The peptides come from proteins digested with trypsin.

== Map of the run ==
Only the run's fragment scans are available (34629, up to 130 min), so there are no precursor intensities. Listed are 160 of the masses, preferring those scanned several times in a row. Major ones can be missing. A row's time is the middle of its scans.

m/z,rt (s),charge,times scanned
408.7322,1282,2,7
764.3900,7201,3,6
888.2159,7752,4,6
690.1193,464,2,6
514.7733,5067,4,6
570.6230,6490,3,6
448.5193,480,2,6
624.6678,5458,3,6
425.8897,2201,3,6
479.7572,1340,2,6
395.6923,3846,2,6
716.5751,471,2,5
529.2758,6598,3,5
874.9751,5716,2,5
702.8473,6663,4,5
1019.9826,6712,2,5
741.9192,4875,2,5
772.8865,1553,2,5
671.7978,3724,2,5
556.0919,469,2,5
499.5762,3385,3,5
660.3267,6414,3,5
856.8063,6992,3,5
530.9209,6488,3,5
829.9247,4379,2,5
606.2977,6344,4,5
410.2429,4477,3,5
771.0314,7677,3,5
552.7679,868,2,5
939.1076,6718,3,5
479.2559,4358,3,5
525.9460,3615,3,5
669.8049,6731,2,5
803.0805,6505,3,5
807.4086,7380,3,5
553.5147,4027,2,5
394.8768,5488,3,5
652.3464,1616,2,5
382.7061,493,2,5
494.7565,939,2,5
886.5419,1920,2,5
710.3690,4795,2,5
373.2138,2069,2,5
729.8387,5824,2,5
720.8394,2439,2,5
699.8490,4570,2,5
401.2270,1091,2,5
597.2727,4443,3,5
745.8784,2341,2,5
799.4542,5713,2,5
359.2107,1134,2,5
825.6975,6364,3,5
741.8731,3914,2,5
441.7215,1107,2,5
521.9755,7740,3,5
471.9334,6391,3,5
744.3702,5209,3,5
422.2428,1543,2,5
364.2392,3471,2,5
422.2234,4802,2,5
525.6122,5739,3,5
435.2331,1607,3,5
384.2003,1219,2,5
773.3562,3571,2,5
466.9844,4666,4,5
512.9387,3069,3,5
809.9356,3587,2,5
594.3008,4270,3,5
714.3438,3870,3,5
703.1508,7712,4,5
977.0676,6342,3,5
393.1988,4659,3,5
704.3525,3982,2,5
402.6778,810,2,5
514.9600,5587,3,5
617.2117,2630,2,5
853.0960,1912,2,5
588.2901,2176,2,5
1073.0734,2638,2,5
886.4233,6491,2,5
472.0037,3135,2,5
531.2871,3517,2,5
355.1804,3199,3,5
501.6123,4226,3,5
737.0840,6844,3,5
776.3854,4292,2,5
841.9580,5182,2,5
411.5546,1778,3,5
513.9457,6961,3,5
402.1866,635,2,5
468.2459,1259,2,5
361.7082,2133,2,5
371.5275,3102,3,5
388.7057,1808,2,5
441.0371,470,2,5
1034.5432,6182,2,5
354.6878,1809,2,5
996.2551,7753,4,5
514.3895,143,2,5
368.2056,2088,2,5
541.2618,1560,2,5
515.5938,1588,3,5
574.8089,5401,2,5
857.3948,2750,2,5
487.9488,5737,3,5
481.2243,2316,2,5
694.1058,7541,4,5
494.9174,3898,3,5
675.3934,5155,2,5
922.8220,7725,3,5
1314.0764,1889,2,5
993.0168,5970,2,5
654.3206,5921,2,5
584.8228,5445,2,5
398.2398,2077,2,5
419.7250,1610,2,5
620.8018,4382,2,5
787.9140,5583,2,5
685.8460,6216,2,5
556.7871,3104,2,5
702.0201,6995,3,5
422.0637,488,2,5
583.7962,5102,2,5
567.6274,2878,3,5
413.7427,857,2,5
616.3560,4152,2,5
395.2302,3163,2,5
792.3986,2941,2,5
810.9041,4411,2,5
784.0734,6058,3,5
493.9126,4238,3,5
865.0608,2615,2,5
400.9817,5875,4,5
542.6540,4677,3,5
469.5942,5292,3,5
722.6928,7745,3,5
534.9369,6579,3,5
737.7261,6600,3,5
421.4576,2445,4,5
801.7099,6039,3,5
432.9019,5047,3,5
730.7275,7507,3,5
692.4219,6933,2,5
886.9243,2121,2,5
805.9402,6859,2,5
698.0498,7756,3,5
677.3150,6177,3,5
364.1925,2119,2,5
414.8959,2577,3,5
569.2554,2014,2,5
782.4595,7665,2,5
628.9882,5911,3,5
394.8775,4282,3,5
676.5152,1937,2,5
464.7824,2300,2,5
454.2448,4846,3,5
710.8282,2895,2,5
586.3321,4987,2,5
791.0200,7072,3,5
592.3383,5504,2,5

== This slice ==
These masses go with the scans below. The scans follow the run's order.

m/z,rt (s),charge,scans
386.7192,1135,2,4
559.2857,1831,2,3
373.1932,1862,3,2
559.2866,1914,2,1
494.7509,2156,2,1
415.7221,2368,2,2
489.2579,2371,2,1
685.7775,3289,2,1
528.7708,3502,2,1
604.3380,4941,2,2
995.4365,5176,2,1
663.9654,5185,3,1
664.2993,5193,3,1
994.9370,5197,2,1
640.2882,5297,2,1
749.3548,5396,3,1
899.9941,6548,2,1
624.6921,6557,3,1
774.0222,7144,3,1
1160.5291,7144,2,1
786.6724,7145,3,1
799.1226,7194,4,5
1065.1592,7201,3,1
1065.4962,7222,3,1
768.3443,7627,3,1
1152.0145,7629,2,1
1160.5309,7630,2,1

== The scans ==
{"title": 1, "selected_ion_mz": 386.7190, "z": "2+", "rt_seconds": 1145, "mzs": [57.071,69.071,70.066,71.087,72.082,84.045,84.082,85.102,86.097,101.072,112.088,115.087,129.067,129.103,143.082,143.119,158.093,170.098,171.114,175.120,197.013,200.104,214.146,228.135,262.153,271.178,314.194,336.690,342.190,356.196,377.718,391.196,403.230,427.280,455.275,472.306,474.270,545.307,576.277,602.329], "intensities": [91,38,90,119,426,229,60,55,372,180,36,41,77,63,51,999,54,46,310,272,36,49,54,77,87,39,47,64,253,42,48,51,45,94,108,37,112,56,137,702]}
Candidate: AVGAAVER
Confidence: 0.98
Peak labels: 175.120: y1, 403.230: y3, 474.270: y4, 545.307: y5, 602.329: y6, 171.114: b2, 228.135: b3, 158.093: y1-NH3, 143.119: a2, 377.718: parent-H2O^2, 101.072: int GA-CO, 115.087: int AA-CO, 129.067: int GA, 143.082: int AA, 200.104: int GAA, 72.082: immonium V, 84.045: immonium E-H2O, 112.088: immonium R-NH3

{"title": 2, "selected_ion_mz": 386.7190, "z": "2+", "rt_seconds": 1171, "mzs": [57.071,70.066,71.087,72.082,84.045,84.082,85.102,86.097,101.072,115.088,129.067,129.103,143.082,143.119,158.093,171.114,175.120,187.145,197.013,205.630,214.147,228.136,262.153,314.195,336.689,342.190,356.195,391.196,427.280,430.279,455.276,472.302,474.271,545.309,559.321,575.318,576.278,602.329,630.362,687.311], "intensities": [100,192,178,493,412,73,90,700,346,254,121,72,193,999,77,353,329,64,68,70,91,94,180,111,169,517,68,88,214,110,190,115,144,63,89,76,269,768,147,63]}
Same precursor as scan 1 and at about the same time. Recurring here: that scan's b2, b3, y1, y4, y5 and y6.
Candidate: AVGAAVER
Confidence: 0.98
Peak labels: 175.120: y1, 474.271: y4, 545.309: y5, 602.329: y6, 171.114: b2, 228.136: b3, 158.093: y1-NH3, 143.119: a2, 101.072: int GA-CO, 115.088: int AA-CO, 129.067: int GA, 143.082: int AA, 72.082: immonium V, 84.045: immonium E-H2O
Likely also present: RGQIQGQESR (3+, m/z 386.87): 262.153: y2, 342.190: b3, 391.196: y3, 455.276: b4, 576.278: y5

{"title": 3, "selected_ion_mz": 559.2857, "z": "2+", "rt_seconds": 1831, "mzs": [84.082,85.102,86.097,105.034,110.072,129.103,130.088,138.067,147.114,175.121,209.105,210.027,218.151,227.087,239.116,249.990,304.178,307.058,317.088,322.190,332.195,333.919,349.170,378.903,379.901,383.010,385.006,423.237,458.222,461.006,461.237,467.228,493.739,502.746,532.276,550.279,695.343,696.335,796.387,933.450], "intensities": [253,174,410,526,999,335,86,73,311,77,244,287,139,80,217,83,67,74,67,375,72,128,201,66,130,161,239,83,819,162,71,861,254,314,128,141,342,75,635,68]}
Candidate: IAHTYAENAK
Confidence: 0.99
Peak labels: 147.114: y1, 218.151: y2, 332.195: y3, 461.237: y4, 532.276: y5, 695.343: y6, 796.387: y7, 933.450: y8, 467.228: y8^2, 502.746: y9^2, 322.190: b3, 423.237: b4, 129.103: y1-H2O, 130.088: y1-NH3, 458.222: y8-H2O^2, 493.739: y9-H2O^2, 304.178: b3-H2O, 550.279: parent-H2O^2, 209.105: int AH, 239.116: int HT, 84.082: immonium K-NH3, 86.097: immonium L/I, 110.072: immonium H

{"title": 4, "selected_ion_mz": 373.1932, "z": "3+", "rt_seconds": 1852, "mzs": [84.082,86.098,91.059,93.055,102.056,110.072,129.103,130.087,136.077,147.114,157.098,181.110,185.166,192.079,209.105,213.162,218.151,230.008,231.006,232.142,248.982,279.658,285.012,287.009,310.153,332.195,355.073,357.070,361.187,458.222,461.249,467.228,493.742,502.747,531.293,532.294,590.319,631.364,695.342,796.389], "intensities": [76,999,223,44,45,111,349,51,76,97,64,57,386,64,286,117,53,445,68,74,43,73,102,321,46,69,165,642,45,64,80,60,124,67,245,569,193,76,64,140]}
Same neutral mass as scan 3, in a different charge state and at about the same time. Recurring here: that scan's y1, y2, y3, y6, y7, y8^2 and y9^2.
Candidate: IAHTYAENAK
Confidence: 0.99
Peak labels: 147.114: y1, 218.151: y2, 332.195: y3, 695.342: y6, 796.389: y7, 467.228: y8^2, 502.747: y9^2, 129.103: y1-H2O, 130.087: y1-NH3, 458.222: y8-H2O^2, 493.742: y9-H2O^2, 310.153: int AHT, 84.082: immonium K-NH3, 86.098: immonium L/I, 102.056: immonium E, 110.072: immonium H, 136.077: immonium Y

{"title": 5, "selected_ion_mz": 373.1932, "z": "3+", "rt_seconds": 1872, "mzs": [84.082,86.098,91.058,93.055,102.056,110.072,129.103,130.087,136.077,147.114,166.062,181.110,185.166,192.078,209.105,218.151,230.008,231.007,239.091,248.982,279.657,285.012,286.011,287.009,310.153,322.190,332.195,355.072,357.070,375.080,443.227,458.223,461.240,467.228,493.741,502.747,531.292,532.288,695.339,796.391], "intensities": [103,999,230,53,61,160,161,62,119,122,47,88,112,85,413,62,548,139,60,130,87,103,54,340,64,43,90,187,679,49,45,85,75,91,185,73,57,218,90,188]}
Same precursor as scan 4 and at about the same time. The peaks in common include scan 4's y1, y2, y3, y6, y7, y8^2 and y9^2.
Candidate: IAHTYAENAK
Confidence: 0.99
Peak labels: 147.114: y1, 218.151: y2, 332.195: y3, 461.240: y4, 695.339: y6, 796.391: y7, 467.228: y8^2, 502.747: y9^2, 322.190: b3, 129.103: y1-H2O, 130.087: y1-NH3, 443.227: y4-H2O, 458.223: y8-H2O^2, 493.741: y9-H2O^2, 310.153: int AHT, 84.082: immonium K-NH3, 86.098: immonium L/I, 102.056: immonium E, 110.072: immonium H, 136.077: immonium Y

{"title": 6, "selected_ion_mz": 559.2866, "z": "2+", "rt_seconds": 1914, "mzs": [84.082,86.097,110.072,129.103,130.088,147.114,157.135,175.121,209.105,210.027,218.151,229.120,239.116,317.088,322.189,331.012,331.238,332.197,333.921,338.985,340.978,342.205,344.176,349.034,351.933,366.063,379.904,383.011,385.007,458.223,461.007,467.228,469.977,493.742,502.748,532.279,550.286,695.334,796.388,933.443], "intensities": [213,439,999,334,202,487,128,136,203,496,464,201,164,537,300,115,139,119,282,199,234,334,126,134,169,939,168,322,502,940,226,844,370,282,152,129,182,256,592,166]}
Same neutral mass as scan 4, at another charge. Shared peaks include scan 4's y1, y2, y3, y6, y7, y8^2 and y9^2.
Candidate: IAHTYAENAK
Confidence: 0.99
Peak labels: 147.114: y1, 218.151: y2, 332.197: y3, 532.279: y5, 695.334: y6, 796.388: y7, 933.443: y8, 467.228: y8^2, 502.748: y9^2, 322.189: b3, 129.103: y1-H2O, 130.088: y1-NH3, 458.223: y8-H2O^2, 493.742: y9-H2O^2, 157.135: a2, 550.286: parent-H2O^2, 209.105: int AH, 239.116: int HT, 84.082: immonium K-NH3, 86.097: immonium L/I, 110.072: immonium H

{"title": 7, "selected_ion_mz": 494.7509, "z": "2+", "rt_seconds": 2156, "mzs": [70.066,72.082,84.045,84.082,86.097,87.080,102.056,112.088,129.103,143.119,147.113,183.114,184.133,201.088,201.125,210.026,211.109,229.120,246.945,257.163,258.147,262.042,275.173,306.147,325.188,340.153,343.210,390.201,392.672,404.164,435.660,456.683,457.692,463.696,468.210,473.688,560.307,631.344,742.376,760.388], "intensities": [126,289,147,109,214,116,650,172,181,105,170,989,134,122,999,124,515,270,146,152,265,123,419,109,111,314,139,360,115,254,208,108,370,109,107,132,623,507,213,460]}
Candidate: EVEAGLDQK
Confidence: 0.99
Peak labels: 147.113: y1, 275.173: y2, 390.201: y3, 560.307: y5, 631.344: y6, 760.388: y7, 229.120: b2, 129.103: y1-H2O, 257.163: y2-H2O, 258.147: y2-NH3, 742.376: y7-H2O, 211.109: b2-H2O, 340.153: b3-H2O, 468.210: b5-H2O, 102.056: a1, 201.125: a2, 201.088: int EA, 72.082: immonium V, 84.045: immonium E-H2O, 84.082: immonium K-NH3, 86.097: immonium L/I

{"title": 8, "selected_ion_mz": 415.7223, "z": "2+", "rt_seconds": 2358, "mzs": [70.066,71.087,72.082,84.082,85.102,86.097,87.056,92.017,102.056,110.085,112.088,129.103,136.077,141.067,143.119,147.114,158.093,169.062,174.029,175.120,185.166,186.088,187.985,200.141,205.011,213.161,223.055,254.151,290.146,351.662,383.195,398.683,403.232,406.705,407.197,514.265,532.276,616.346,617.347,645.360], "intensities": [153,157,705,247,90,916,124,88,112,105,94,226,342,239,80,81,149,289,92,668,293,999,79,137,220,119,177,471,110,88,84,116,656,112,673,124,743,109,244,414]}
Candidate: ANIEIDR
Confidence: 0.99
Peak labels: 175.120: y1, 290.146: y2, 403.232: y3, 532.276: y4, 645.360: y5, 186.088: b2, 514.265: y4-H2O, 169.062: b2-NH3, 158.093: a2, 86.097: immonium L/I, 87.056: immonium N, 102.056: immonium E, 112.088: immonium R-NH3

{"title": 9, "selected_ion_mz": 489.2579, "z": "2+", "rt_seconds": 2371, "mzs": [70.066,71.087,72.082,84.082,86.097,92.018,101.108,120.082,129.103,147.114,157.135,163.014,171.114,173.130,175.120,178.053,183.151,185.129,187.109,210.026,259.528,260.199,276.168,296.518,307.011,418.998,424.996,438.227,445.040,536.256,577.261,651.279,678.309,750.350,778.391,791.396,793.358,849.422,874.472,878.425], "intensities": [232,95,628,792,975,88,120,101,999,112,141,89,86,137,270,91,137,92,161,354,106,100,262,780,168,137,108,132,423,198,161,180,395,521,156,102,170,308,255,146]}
Candidate: KVVDMTER
Confidence: 0.99
Peak labels: 175.120: y1, 536.256: y4, 651.279: y5, 750.350: y6, 849.422: y7, 101.108: a1, 72.082: immonium V, 84.082: immonium K-NH3

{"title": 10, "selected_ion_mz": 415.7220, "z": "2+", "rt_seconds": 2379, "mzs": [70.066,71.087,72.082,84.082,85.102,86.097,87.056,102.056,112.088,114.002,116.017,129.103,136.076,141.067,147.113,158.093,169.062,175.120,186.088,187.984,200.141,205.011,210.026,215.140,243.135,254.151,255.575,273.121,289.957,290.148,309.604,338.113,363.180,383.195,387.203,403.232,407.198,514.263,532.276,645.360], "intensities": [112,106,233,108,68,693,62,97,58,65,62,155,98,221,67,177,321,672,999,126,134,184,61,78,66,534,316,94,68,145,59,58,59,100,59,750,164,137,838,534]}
The same precursor as scan 8 and at about the same time. The peaks in common include scan 8's b2, y1, y2, y3, y4 and y5.
Candidate: ANIEIDR
Confidence: 0.99
Peak labels: 175.120: y1, 290.148: y2, 403.232: y3, 532.276: y4, 645.360: y5, 186.088: b2, 273.121: y2-NH3, 514.263: y4-H2O, 169.062: b2-NH3, 158.093: a2, 215.140: int IE-CO, 243.135: int IE, 86.097: immonium L/I, 87.056: immonium N, 102.056: immonium E, 112.088: immonium R-NH3

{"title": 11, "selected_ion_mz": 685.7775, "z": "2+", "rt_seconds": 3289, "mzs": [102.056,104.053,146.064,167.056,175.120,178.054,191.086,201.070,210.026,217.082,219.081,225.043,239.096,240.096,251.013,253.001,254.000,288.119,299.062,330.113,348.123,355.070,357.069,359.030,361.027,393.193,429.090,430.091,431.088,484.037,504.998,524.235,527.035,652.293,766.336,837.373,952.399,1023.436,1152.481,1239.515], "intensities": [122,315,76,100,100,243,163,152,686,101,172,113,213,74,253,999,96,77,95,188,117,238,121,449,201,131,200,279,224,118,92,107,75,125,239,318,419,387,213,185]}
Candidate: MSEADANQMSMR
Confidence: 0.99
Peak labels: 175.120: y1, 393.193: y3, 524.235: y4, 652.293: y5, 766.336: y6, 837.373: y7, 952.399: y8, 1023.436: y9, 1152.481: y10, 1239.515: y11, 219.081: b2, 348.123: b3, 201.070: b2-H2O, 330.113: b3-H2O, 191.086: a2, 288.119: int SEA, 102.056: immonium E, 104.053: immonium M

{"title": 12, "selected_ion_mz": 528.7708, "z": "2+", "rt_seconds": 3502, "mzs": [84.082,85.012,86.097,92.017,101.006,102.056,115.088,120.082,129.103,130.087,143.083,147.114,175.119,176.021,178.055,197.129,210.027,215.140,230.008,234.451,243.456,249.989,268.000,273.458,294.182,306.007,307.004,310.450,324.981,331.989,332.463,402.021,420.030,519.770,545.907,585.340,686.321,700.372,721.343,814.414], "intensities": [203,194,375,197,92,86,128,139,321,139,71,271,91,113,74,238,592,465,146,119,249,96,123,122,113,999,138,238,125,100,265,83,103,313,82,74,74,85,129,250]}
Candidate: EINDKYFK
Confidence: 0.99
Peak labels: 147.114: y1, 294.182: y2, 585.340: y4, 700.372: y5, 814.414: y6, 129.103: y1-H2O, 130.087: y1-NH3, 102.056: a1, 215.140: a2, 519.770: parent-H2O^2, 84.082: immonium K-NH3, 86.097: immonium L/I, 120.082: immonium F

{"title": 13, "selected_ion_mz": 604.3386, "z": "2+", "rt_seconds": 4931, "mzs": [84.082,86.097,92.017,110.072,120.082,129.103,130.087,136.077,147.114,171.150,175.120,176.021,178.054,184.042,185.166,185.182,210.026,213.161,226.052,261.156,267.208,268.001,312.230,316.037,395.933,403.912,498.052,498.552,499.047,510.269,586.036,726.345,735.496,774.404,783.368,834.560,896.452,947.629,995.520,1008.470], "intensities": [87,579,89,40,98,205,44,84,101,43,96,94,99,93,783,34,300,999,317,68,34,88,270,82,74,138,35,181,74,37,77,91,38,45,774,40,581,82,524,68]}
Candidate: VLVIGSETFSR
Confidence: 0.99
Peak labels: 175.120: y1, 510.269: y4, 726.345: y6, 783.368: y7, 896.452: y8, 995.520: y9, 213.161: b2, 312.230: b3, 185.166: a2, 86.097: immonium L/I, 120.082: immonium F

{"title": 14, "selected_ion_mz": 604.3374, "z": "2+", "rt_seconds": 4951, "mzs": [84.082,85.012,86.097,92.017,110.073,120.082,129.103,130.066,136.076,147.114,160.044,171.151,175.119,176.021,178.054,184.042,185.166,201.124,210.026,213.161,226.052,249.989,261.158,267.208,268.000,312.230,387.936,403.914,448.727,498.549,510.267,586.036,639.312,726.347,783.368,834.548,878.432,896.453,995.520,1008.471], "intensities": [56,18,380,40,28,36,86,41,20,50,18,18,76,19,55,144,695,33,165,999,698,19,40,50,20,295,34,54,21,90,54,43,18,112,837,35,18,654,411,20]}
The same precursor as scan 13 and at about the same time. Recurring here: that scan's b2, b3, y1, y4, y6, y7, y8 and y9.
Candidate: VLVIGSETFSR
Confidence: 0.99
Peak labels: 175.119: y1, 510.267: y4, 639.312: y5, 726.347: y6, 783.368: y7, 896.453: y8, 448.727: y8^2, 995.520: y9, 213.161: b2, 312.230: b3, 878.432: y8-H2O, 185.166: a2, 86.097: immonium L/I, 120.082: immonium F

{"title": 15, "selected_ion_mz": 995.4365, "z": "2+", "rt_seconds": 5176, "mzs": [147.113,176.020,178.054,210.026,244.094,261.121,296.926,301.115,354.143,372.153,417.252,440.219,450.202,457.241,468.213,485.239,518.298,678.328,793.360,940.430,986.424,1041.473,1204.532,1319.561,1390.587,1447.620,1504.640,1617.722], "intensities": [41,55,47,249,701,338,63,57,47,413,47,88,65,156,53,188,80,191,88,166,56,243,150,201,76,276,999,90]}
Candidate: GADQIGGADYTFDC[+57.0215]TGNVK at M+1
Confidence: 0.99
Peak labels: 147.113: y1, 417.252: y4, 518.298: y5, 678.328: y6, 793.360: y7, 940.430: y8, 1041.473: y9, 1204.532: y10, 1319.561: y11, 1390.587: y12, 1447.620: y13, 1504.640: y14, 1617.722: y15, 244.094: b3, 372.153: b4, 485.239: b5, 354.143: b4-H2O, 468.213: b5-NH3, 457.241: a5, 986.424: parent-NH3^2, 301.115: int GGAD

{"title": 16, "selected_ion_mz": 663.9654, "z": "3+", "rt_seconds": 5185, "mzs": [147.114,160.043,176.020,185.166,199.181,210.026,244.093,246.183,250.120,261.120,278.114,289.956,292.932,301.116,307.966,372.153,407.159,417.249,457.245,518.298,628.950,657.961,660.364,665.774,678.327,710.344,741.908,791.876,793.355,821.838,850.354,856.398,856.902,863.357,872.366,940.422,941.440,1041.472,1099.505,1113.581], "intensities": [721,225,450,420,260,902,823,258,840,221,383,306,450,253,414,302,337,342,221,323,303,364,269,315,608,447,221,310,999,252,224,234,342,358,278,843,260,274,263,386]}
Candidate: GADQIGGADYTFDC[+57.0215]TGNVK at M+1
Confidence: 0.90
Peak labels: 147.114: y1, 246.183: y2, 417.249: y4, 518.298: y5, 678.327: y6, 793.355: y7, 940.422: y8, 1041.472: y9, 244.093: b3, 372.153: b4, 657.961: parent-NH3^3, 301.116: int GGAD, 407.159: int GADY

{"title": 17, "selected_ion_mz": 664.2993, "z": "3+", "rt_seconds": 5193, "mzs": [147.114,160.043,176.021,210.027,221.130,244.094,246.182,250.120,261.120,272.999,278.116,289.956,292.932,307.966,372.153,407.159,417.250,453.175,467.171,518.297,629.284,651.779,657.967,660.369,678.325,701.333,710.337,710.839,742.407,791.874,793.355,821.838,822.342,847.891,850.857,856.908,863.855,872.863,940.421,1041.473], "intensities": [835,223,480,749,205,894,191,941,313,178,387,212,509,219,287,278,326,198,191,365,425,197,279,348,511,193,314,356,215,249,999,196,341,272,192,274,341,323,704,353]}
Candidate: GADQIGGADYTFDC[+57.0215]TGNVK at M+2
Confidence: 0.90
Peak labels: 147.114: y1, 246.182: y2, 417.250: y4, 518.297: y5, 678.325: y6, 793.355: y7, 940.421: y8, 1041.473: y9, 244.094: b3, 372.153: b4, 651.779: y11-NH3^2, 407.159: int GADY

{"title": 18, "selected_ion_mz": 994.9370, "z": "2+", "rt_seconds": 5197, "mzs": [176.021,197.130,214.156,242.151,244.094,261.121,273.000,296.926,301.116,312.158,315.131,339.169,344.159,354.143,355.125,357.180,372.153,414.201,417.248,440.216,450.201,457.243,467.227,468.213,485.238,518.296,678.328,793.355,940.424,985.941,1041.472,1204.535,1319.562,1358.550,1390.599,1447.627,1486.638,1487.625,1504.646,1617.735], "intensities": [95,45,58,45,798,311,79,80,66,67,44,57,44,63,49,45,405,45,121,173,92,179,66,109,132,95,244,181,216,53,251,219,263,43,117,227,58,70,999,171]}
Candidate: GADQIGGADYTFDC[+57.0215]TGNVK
Confidence: 0.99
Peak labels: 417.248: y4, 518.296: y5, 678.328: y6, 793.355: y7, 940.424: y8, 1041.472: y9, 1204.535: y10, 1319.562: y11, 1390.599: y12, 1447.627: y13, 1504.646: y14, 1617.735: y15, 244.094: b3, 372.153: b4, 485.238: b5, 1486.638: y14-H2O, 1487.625: y14-NH3, 354.143: b4-H2O, 355.125: b4-NH3, 467.227: b5-H2O, 468.213: b5-NH3, 344.159: a4, 457.243: a5, 985.941: parent-H2O^2, 214.156: int QI-CO, 242.151: int QI, 301.116: int GGAD, 315.131: int ADQ, 357.180: int DQI, 414.201: int DQIG

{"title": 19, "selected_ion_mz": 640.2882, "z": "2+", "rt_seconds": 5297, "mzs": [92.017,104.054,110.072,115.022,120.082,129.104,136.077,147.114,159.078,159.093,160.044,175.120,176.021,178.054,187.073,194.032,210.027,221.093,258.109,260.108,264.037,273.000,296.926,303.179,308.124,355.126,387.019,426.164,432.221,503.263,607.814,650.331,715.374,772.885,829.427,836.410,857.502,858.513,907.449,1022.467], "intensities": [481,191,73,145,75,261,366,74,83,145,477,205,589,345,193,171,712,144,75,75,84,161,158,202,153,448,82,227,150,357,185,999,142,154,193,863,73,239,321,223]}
Candidate: EGADAWFAEGAR
Confidence: 0.99
Peak labels: 175.120: y1, 303.179: y3, 432.221: y4, 503.263: y5, 650.331: y6, 836.410: y7, 907.449: y8, 1022.467: y9, 187.073: b2, 258.109: b3, 355.126: b4-H2O, 426.164: b5-H2O, 159.078: a2, 120.082: immonium F, 159.093: immonium W

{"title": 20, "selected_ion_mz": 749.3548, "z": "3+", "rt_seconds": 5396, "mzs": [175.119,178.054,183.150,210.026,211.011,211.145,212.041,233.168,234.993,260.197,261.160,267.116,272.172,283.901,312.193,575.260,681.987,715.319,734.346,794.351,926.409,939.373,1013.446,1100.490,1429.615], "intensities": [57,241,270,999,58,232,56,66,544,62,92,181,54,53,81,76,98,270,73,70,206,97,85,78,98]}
Candidate: ALPLTYGTPTMSPHC[+57.0215]DDELK
Confidence: 0.90
Peak labels: 260.197: y2, 1013.446: y8, 1100.490: y9, 1429.615: y12, 715.319: y12^2, 794.351: y14^2, 926.409: y16^2, 312.193: int PLT

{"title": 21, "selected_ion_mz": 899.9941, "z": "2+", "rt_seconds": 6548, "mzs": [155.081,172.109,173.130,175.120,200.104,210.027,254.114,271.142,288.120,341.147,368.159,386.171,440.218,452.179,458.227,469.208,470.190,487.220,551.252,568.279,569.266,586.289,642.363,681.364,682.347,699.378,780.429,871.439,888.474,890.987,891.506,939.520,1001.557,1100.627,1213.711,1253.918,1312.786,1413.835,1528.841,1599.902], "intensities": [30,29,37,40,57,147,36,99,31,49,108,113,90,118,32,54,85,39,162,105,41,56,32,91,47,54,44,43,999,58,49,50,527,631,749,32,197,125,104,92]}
Candidate: QAADTVIVIPNQNLFR
Confidence: 0.99
Peak labels: 175.120: y1, 888.474: y7, 1001.557: y8, 1100.627: y9, 1213.711: y10, 1312.786: y11, 1413.835: y12, 1528.841: y13, 1599.902: y14, 200.104: b2, 271.142: b3, 386.171: b4, 487.220: b5, 586.289: b6, 699.378: b7, 871.439: y7-NH3, 254.114: b3-NH3, 368.159: b4-H2O, 469.208: b5-H2O, 470.190: b5-NH3, 568.279: b6-H2O, 569.266: b6-NH3, 681.364: b7-H2O, 682.347: b7-NH3, 780.429: b8-H2O, 172.109: a2, 890.987: parent-H2O^2, 288.120: int ADT

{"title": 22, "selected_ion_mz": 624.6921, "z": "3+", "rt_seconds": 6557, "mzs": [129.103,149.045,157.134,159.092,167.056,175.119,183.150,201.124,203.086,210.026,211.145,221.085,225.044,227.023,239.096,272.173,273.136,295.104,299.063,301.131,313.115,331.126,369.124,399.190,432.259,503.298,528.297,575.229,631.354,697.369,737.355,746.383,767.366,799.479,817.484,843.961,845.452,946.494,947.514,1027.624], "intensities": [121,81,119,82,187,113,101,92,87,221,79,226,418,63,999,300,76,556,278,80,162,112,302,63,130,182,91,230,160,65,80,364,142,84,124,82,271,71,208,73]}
Candidate: LDKVIFTPLVDQAASVR
Confidence: 0.90
Peak labels: 175.119: y1, 432.259: y4, 503.298: y5, 631.354: y6, 746.383: y7, 845.452: y8, 528.297: y10^2, 817.484: b7, 1027.624: b9, 799.479: b7-H2O, 201.124: a2

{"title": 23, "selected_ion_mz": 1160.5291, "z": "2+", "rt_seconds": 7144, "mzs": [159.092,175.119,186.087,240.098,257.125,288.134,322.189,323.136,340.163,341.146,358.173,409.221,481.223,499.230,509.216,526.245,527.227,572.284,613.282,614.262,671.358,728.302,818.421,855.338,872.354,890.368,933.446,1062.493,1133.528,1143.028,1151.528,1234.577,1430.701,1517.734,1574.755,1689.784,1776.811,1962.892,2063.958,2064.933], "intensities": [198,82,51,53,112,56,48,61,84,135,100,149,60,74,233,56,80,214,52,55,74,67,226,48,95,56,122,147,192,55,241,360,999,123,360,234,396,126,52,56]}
Candidate: QGATWSDGSPVTAEDFVYSFR
Confidence: 0.99
Peak labels: 175.119: y1, 322.189: y2, 409.221: y3, 572.284: y4, 671.358: y5, 818.421: y6, 933.446: y7, 1062.493: y8, 1133.528: y9, 1234.577: y10, 1430.701: y12, 1517.734: y13, 1574.755: y14, 1689.784: y15, 1776.811: y16, 1962.892: y17, 2063.958: y18, 186.087: b2, 257.125: b3, 358.173: b4, 890.368: b9, 240.098: b3-NH3, 340.163: b4-H2O, 341.146: b4-NH3, 526.245: b5-H2O, 527.227: b5-NH3, 614.262: b6-NH3, 728.302: b7-H2O, 872.354: b9-H2O, 1151.528: parent-H2O^2, 288.134: int TW, 613.282: int PVTAED, 159.092: immonium W

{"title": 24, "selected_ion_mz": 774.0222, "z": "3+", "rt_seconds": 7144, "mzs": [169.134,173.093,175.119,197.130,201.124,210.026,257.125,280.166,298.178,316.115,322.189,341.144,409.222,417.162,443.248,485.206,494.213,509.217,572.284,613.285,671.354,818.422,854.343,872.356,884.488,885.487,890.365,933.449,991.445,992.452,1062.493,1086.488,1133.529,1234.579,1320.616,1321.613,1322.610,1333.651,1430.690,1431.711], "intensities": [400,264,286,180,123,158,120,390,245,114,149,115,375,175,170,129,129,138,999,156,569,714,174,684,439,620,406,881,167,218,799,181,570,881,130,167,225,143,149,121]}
Same neutral mass as scan 23, at another charge and at about the same time. Recurring here: that scan's y4, y5, y6, y7, y8, y9, y10 and y12.
Candidate: QGATWSDGSPVTAEDFVYSFR
Confidence: 0.99
Peak labels: 175.119: y1, 322.189: y2, 409.222: y3, 572.284: y4, 671.354: y5, 818.422: y6, 933.449: y7, 1062.493: y8, 1133.529: y9, 1234.579: y10, 1333.651: y11, 1430.690: y12, 257.125: b3, 890.365: b9, 1086.488: b11, 341.144: b4-NH3, 872.356: b9-H2O, 169.134: int PV-CO, 173.093: int AT, 197.130: int PV, 201.124: int VT, 280.166: int PVT-H2O, 298.178: int PVT, 316.115: int AED, 417.162: int TAED, 613.285: int PVTAED

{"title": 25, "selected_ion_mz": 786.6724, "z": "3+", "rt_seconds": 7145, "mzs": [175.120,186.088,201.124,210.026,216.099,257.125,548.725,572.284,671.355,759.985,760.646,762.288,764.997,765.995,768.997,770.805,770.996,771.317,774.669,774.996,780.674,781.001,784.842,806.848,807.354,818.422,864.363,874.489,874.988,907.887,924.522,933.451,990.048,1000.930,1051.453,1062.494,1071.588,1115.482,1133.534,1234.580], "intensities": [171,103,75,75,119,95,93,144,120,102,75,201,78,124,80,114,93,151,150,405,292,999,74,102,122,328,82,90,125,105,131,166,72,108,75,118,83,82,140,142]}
Relative to scan 24, the neutral mass is about 37.95 Da heavier. The peaks in common include that scan's y1, y4, y5, y6, y7, y8, y9 and y10.
Candidate: QGATWSDGSPVTAEDFVYSFR + a calcium ion in place of two protons (+37.947 Da) (site open)
Confidence: 0.90
Peak labels: 175.120: y1, 572.284: y4, 671.355: y5, 818.422: y6, 933.451: y7, 1062.494: y8, 1133.534: y9, 1234.580: y10, 864.363: y15^2, 907.887: y16^2, 1000.930: y17^2, 1051.453: y18^2, 1115.482: y20^2, 186.088: b2, 257.125: b3, 780.674: parent-H2O^3, 781.001: parent-NH3^3, 201.124: int VT

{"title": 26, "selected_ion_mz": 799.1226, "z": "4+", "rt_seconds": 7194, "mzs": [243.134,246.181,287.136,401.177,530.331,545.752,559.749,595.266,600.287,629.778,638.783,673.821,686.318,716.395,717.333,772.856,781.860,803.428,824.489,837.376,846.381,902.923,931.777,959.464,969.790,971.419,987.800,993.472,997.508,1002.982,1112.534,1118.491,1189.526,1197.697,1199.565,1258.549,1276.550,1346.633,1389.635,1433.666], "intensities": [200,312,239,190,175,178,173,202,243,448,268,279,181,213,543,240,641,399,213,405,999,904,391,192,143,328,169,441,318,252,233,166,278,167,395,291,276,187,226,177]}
Candidate: SQANPSRDDFASLLEESFSDGHSGEGQVVK
Confidence: 0.99
Peak labels: 246.181: y2, 530.331: y5, 716.395: y7, 803.428: y8, 997.508: y10, 1112.534: y11, 1199.565: y12, 600.287: y12^2, 1346.633: y13, 673.821: y13^2, 1433.666: y14, 717.333: y14^2, 781.860: y15^2, 846.381: y16^2, 902.923: y17^2, 959.464: y18^2, 1002.982: y19^2, 931.777: y26^3, 969.790: y27^3, 993.472: y28^3, 287.136: b3, 401.177: b4, 971.419: b9, 1118.491: b10, 559.749: b10^2, 1189.526: b11, 595.266: b11^2, 1276.550: b12, 638.783: b12^2, 1389.635: b13, 772.856: y15-H2O^2, 837.376: y16-H2O^2, 1258.549: b12-H2O, 629.778: b12-H2O^2, 686.318: b13-H2O^2, 243.134: int LE

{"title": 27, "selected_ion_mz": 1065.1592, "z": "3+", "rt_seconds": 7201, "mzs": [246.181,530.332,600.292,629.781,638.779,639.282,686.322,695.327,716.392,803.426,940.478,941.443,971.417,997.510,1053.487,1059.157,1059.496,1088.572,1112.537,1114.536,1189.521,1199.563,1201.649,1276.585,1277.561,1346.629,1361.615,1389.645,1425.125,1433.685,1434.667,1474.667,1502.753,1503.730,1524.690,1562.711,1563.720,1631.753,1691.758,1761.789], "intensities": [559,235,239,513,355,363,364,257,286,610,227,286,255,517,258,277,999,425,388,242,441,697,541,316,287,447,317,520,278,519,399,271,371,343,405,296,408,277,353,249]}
The same neutral mass as scan 26, at another charge and at about the same time. The peaks in common include scan 26's y7, y8, y10, y11, y12, y12^2, y13 and y14.
Candidate: SQANPSRDDFASLLEESFSDGHSGEGQVVK
Confidence: 0.99
Peak labels: 246.181: y2, 530.332: y5, 716.392: y7, 803.426: y8, 940.478: y9, 997.510: y10, 1112.537: y11, 1199.563: y12, 600.292: y12^2, 1346.629: y13, 1433.685: y14, 1562.711: y15, 1691.758: y16, 971.417: b9, 1189.521: b11, 638.779: b12^2, 1389.645: b13, 695.327: b13^2, 1502.753: b14, 1631.753: b15, 1425.125: b27^2, 1474.667: b28^2, 629.781: b12-H2O^2, 686.322: b13-H2O^2, 1059.157: parent-H2O^3, 1059.496: parent-NH3^3, 639.282: b12^2 M+1, 1563.720: y15 M+1

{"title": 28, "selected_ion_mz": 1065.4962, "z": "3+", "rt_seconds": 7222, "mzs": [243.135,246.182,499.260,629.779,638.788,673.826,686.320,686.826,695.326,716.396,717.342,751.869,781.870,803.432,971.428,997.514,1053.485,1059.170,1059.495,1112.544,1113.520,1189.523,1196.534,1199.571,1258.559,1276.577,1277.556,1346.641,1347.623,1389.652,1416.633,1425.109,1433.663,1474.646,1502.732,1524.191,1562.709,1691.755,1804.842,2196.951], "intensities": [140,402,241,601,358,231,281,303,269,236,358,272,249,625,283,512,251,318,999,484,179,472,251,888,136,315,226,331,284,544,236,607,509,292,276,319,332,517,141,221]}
Candidate: SQANPSRDDFASLLEESFSDGHSGEGQVVK at M+1
Confidence: 0.99
Peak labels: 246.182: y2, 716.396: y7, 803.432: y8, 997.514: y10, 499.260: y10^2, 1112.544: y11, 1199.571: y12, 1346.641: y13, 673.826: y13^2, 1433.663: y14, 717.342: y14^2, 1562.709: y15, 781.870: y15^2, 1691.755: y16, 1804.842: y17, 971.428: b9, 1189.523: b11, 1276.577: b12, 638.788: b12^2, 1389.652: b13, 695.326: b13^2, 1502.732: b14, 751.869: b14^2, 2196.951: b20, 1425.109: b27^2, 1474.646: b28^2, 1524.191: b29^2, 1416.633: y14-NH3, 1258.559: b12-H2O, 629.779: b12-H2O^2, 686.320: b13-H2O^2, 686.826: b13-NH3^2, 1059.170: parent-H2O^3, 1059.495: parent-NH3^3, 243.135: int LE

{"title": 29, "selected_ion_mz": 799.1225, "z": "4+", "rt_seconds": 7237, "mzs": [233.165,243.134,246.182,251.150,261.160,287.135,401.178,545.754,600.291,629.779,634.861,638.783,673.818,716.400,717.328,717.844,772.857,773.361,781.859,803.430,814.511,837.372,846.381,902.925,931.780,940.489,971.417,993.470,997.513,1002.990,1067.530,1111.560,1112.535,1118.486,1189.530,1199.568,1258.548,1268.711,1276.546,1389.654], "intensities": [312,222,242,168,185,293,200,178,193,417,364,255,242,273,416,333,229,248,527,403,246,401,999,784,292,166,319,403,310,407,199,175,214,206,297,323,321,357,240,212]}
The same precursor as scan 26. Shared peaks include that scan's y13^2, y14^2, y15^2, y16^2, y17^2, y19^2, y26^3 and y28^3.
Candidate: SQANPSRDDFASLLEESFSDGHSGEGQVVK
Confidence: 0.99
Peak labels: 246.182: y2, 716.400: y7, 803.430: y8, 940.489: y9, 997.513: y10, 1112.535: y11, 1199.568: y12, 600.291: y12^2, 673.818: y13^2, 717.328: y14^2, 781.859: y15^2, 846.381: y16^2, 902.925: y17^2, 1002.990: y19^2, 931.780: y26^3, 993.470: y28^3, 287.135: b3, 401.178: b4, 971.417: b9, 1118.486: b10, 1189.530: b11, 1276.546: b12, 638.783: b12^2, 1389.654: b13, 772.857: y15-H2O^2, 837.372: y16-H2O^2, 1258.548: b12-H2O, 629.779: b12-H2O^2, 243.134: int LE, 773.361: y15-H2O^2 M+1

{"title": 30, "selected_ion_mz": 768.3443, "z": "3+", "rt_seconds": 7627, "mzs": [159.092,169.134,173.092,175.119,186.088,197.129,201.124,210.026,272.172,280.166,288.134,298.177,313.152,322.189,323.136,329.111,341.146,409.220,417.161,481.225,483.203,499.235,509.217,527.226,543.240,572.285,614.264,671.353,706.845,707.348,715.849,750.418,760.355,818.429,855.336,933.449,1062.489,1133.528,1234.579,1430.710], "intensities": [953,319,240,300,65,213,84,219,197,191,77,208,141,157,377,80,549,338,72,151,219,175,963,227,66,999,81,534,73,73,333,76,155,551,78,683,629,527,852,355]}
Against scan 23, this peptide measures about 17.03 Da lighter. Shared peaks include scan 23's y4, y5, y6, y7, y8, y9, y10 and y12. Moved by the same mass: scan 23's b4 to 341.146.
Candidate: [-17.0265]-QGATWSDGSPVTAEDFVYSFR
Confidence: 0.99
Peak labels: 175.119: y1, 322.189: y2, 409.220: y3, 572.285: y4, 671.353: y5, 818.429: y6, 933.449: y7, 1062.489: y8, 1133.528: y9, 1234.579: y10, 1430.710: y12, 715.849: y12^2, 341.146: b4, 527.226: b5, 614.264: b6, 706.845: y12-H2O^2, 323.136: b4-H2O, 509.217: b5-H2O, 855.336: b9-H2O, 313.152: a4, 499.235: a5, 169.134: int PV-CO, 173.092: int AT, 197.129: int PV, 201.124: int VT, 280.166: int PVT-H2O, 288.134: int TW, 298.177: int PVT, 417.161: int TAED, 159.092: immonium W, 707.348: y12-H2O^2 M+1

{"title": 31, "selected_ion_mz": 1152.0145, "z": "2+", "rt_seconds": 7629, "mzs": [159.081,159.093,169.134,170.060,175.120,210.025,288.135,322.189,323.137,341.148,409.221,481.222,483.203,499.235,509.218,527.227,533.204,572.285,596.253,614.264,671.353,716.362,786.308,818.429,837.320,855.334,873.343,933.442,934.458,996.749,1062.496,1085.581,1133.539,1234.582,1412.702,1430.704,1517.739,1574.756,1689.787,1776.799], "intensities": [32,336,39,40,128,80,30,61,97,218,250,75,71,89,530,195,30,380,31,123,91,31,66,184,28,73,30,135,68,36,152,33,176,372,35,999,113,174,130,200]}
Same neutral mass as scan 30, at another charge and at about the same time. Shared peaks include scan 30's y4, y5, y6, y7, y8, y9, y10 and y12.
Candidate: [-17.0265]-QGATWSDGSPVTAEDFVYSFR
Confidence: 0.99
Peak labels: 175.120: y1, 322.189: y2, 409.221: y3, 572.285: y4, 671.353: y5, 818.429: y6, 933.442: y7, 1062.496: y8, 1133.539: y9, 1234.582: y10, 1430.704: y12, 1517.739: y13, 1574.756: y14, 1689.787: y15, 341.148: b4, 527.227: b5, 614.264: b6, 786.308: b8, 873.343: b9, 1412.702: y12-H2O, 323.137: b4-H2O, 509.218: b5-H2O, 596.253: b6-H2O, 855.334: b9-H2O, 499.235: a5, 288.135: int TW, 159.093: immonium W

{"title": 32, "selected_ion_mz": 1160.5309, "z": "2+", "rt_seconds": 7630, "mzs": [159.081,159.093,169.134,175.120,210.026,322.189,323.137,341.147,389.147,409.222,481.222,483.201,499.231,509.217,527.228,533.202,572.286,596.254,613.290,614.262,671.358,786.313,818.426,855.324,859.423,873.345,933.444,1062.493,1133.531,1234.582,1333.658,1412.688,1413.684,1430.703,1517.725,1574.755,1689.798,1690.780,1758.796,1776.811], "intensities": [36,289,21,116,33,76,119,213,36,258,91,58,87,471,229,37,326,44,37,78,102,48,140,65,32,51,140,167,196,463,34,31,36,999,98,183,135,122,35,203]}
The same neutral mass as scan 24, in a different charge state, but 8 min later. The peaks in common include scan 24's y5, y6, y7, y8, y9, y10, y11 and y12.
Candidate: QGATWSDGSPVTAEDFVYSFR
Confidence: 0.99
Peak labels: 175.120: y1, 322.189: y2, 409.222: y3, 572.286: y4, 671.358: y5, 818.426: y6, 933.444: y7, 1062.493: y8, 1133.531: y9, 1234.582: y10, 1333.658: y11, 1430.703: y12, 1517.725: y13, 1574.755: y14, 1689.798: y15, 1776.811: y16, 1412.688: y12-H2O, 1413.684: y12-NH3, 1758.796: y16-H2O, 341.147: b4-NH3, 527.228: b5-NH3, 614.262: b6-NH3, 786.313: b8-NH3, 873.345: b9-NH3, 389.147: int WSD, 613.290: int PVTAED, 159.093: immonium W

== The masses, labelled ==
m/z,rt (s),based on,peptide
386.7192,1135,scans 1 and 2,AVGAAVER
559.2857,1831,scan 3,IAHTYAENAK
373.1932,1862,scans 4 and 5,IAHTYAENAK
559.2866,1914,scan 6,IAHTYAENAK
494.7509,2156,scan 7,EVEAGLDQK
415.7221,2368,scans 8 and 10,ANIEIDR
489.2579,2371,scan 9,KVVDMTER
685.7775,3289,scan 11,MSEADANQMSMR
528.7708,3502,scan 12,EINDKYFK
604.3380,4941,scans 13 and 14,VLVIGSETFSR
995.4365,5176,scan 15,GADQIGGADYTFDC[+57.0215]TGNVK at M+1
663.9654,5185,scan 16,GADQIGGADYTFDC[+57.0215]TGNVK at M+1
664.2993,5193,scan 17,GADQIGGADYTFDC[+57.0215]TGNVK at M+2
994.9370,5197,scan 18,GADQIGGADYTFDC[+57.0215]TGNVK
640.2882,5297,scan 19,EGADAWFAEGAR
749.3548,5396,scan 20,ALPLTYGTPTMSPHC[+57.0215]DDELK
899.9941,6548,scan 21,QAADTVIVIPNQNLFR
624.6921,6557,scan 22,LDKVIFTPLVDQAASVR
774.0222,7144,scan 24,QGATWSDGSPVTAEDFVYSFR
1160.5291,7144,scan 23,QGATWSDGSPVTAEDFVYSFR
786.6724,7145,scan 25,"QGATWSDGSPVTAEDFVYSFR, carrying a calcium ion in place of two protons (+37.947 Da) at an undetermined site"
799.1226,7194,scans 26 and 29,SQANPSRDDFASLLEESFSDGHSGEGQVVK
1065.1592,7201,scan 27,SQANPSRDDFASLLEESFSDGHSGEGQVVK
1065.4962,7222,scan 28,SQANPSRDDFASLLEESFSDGHSGEGQVVK at M+1
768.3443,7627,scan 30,[-17.0265]-QGATWSDGSPVTAEDFVYSFR
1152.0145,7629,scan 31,[-17.0265]-QGATWSDGSPVTAEDFVYSFR
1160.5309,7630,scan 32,QGATWSDGSPVTAEDFVYSFR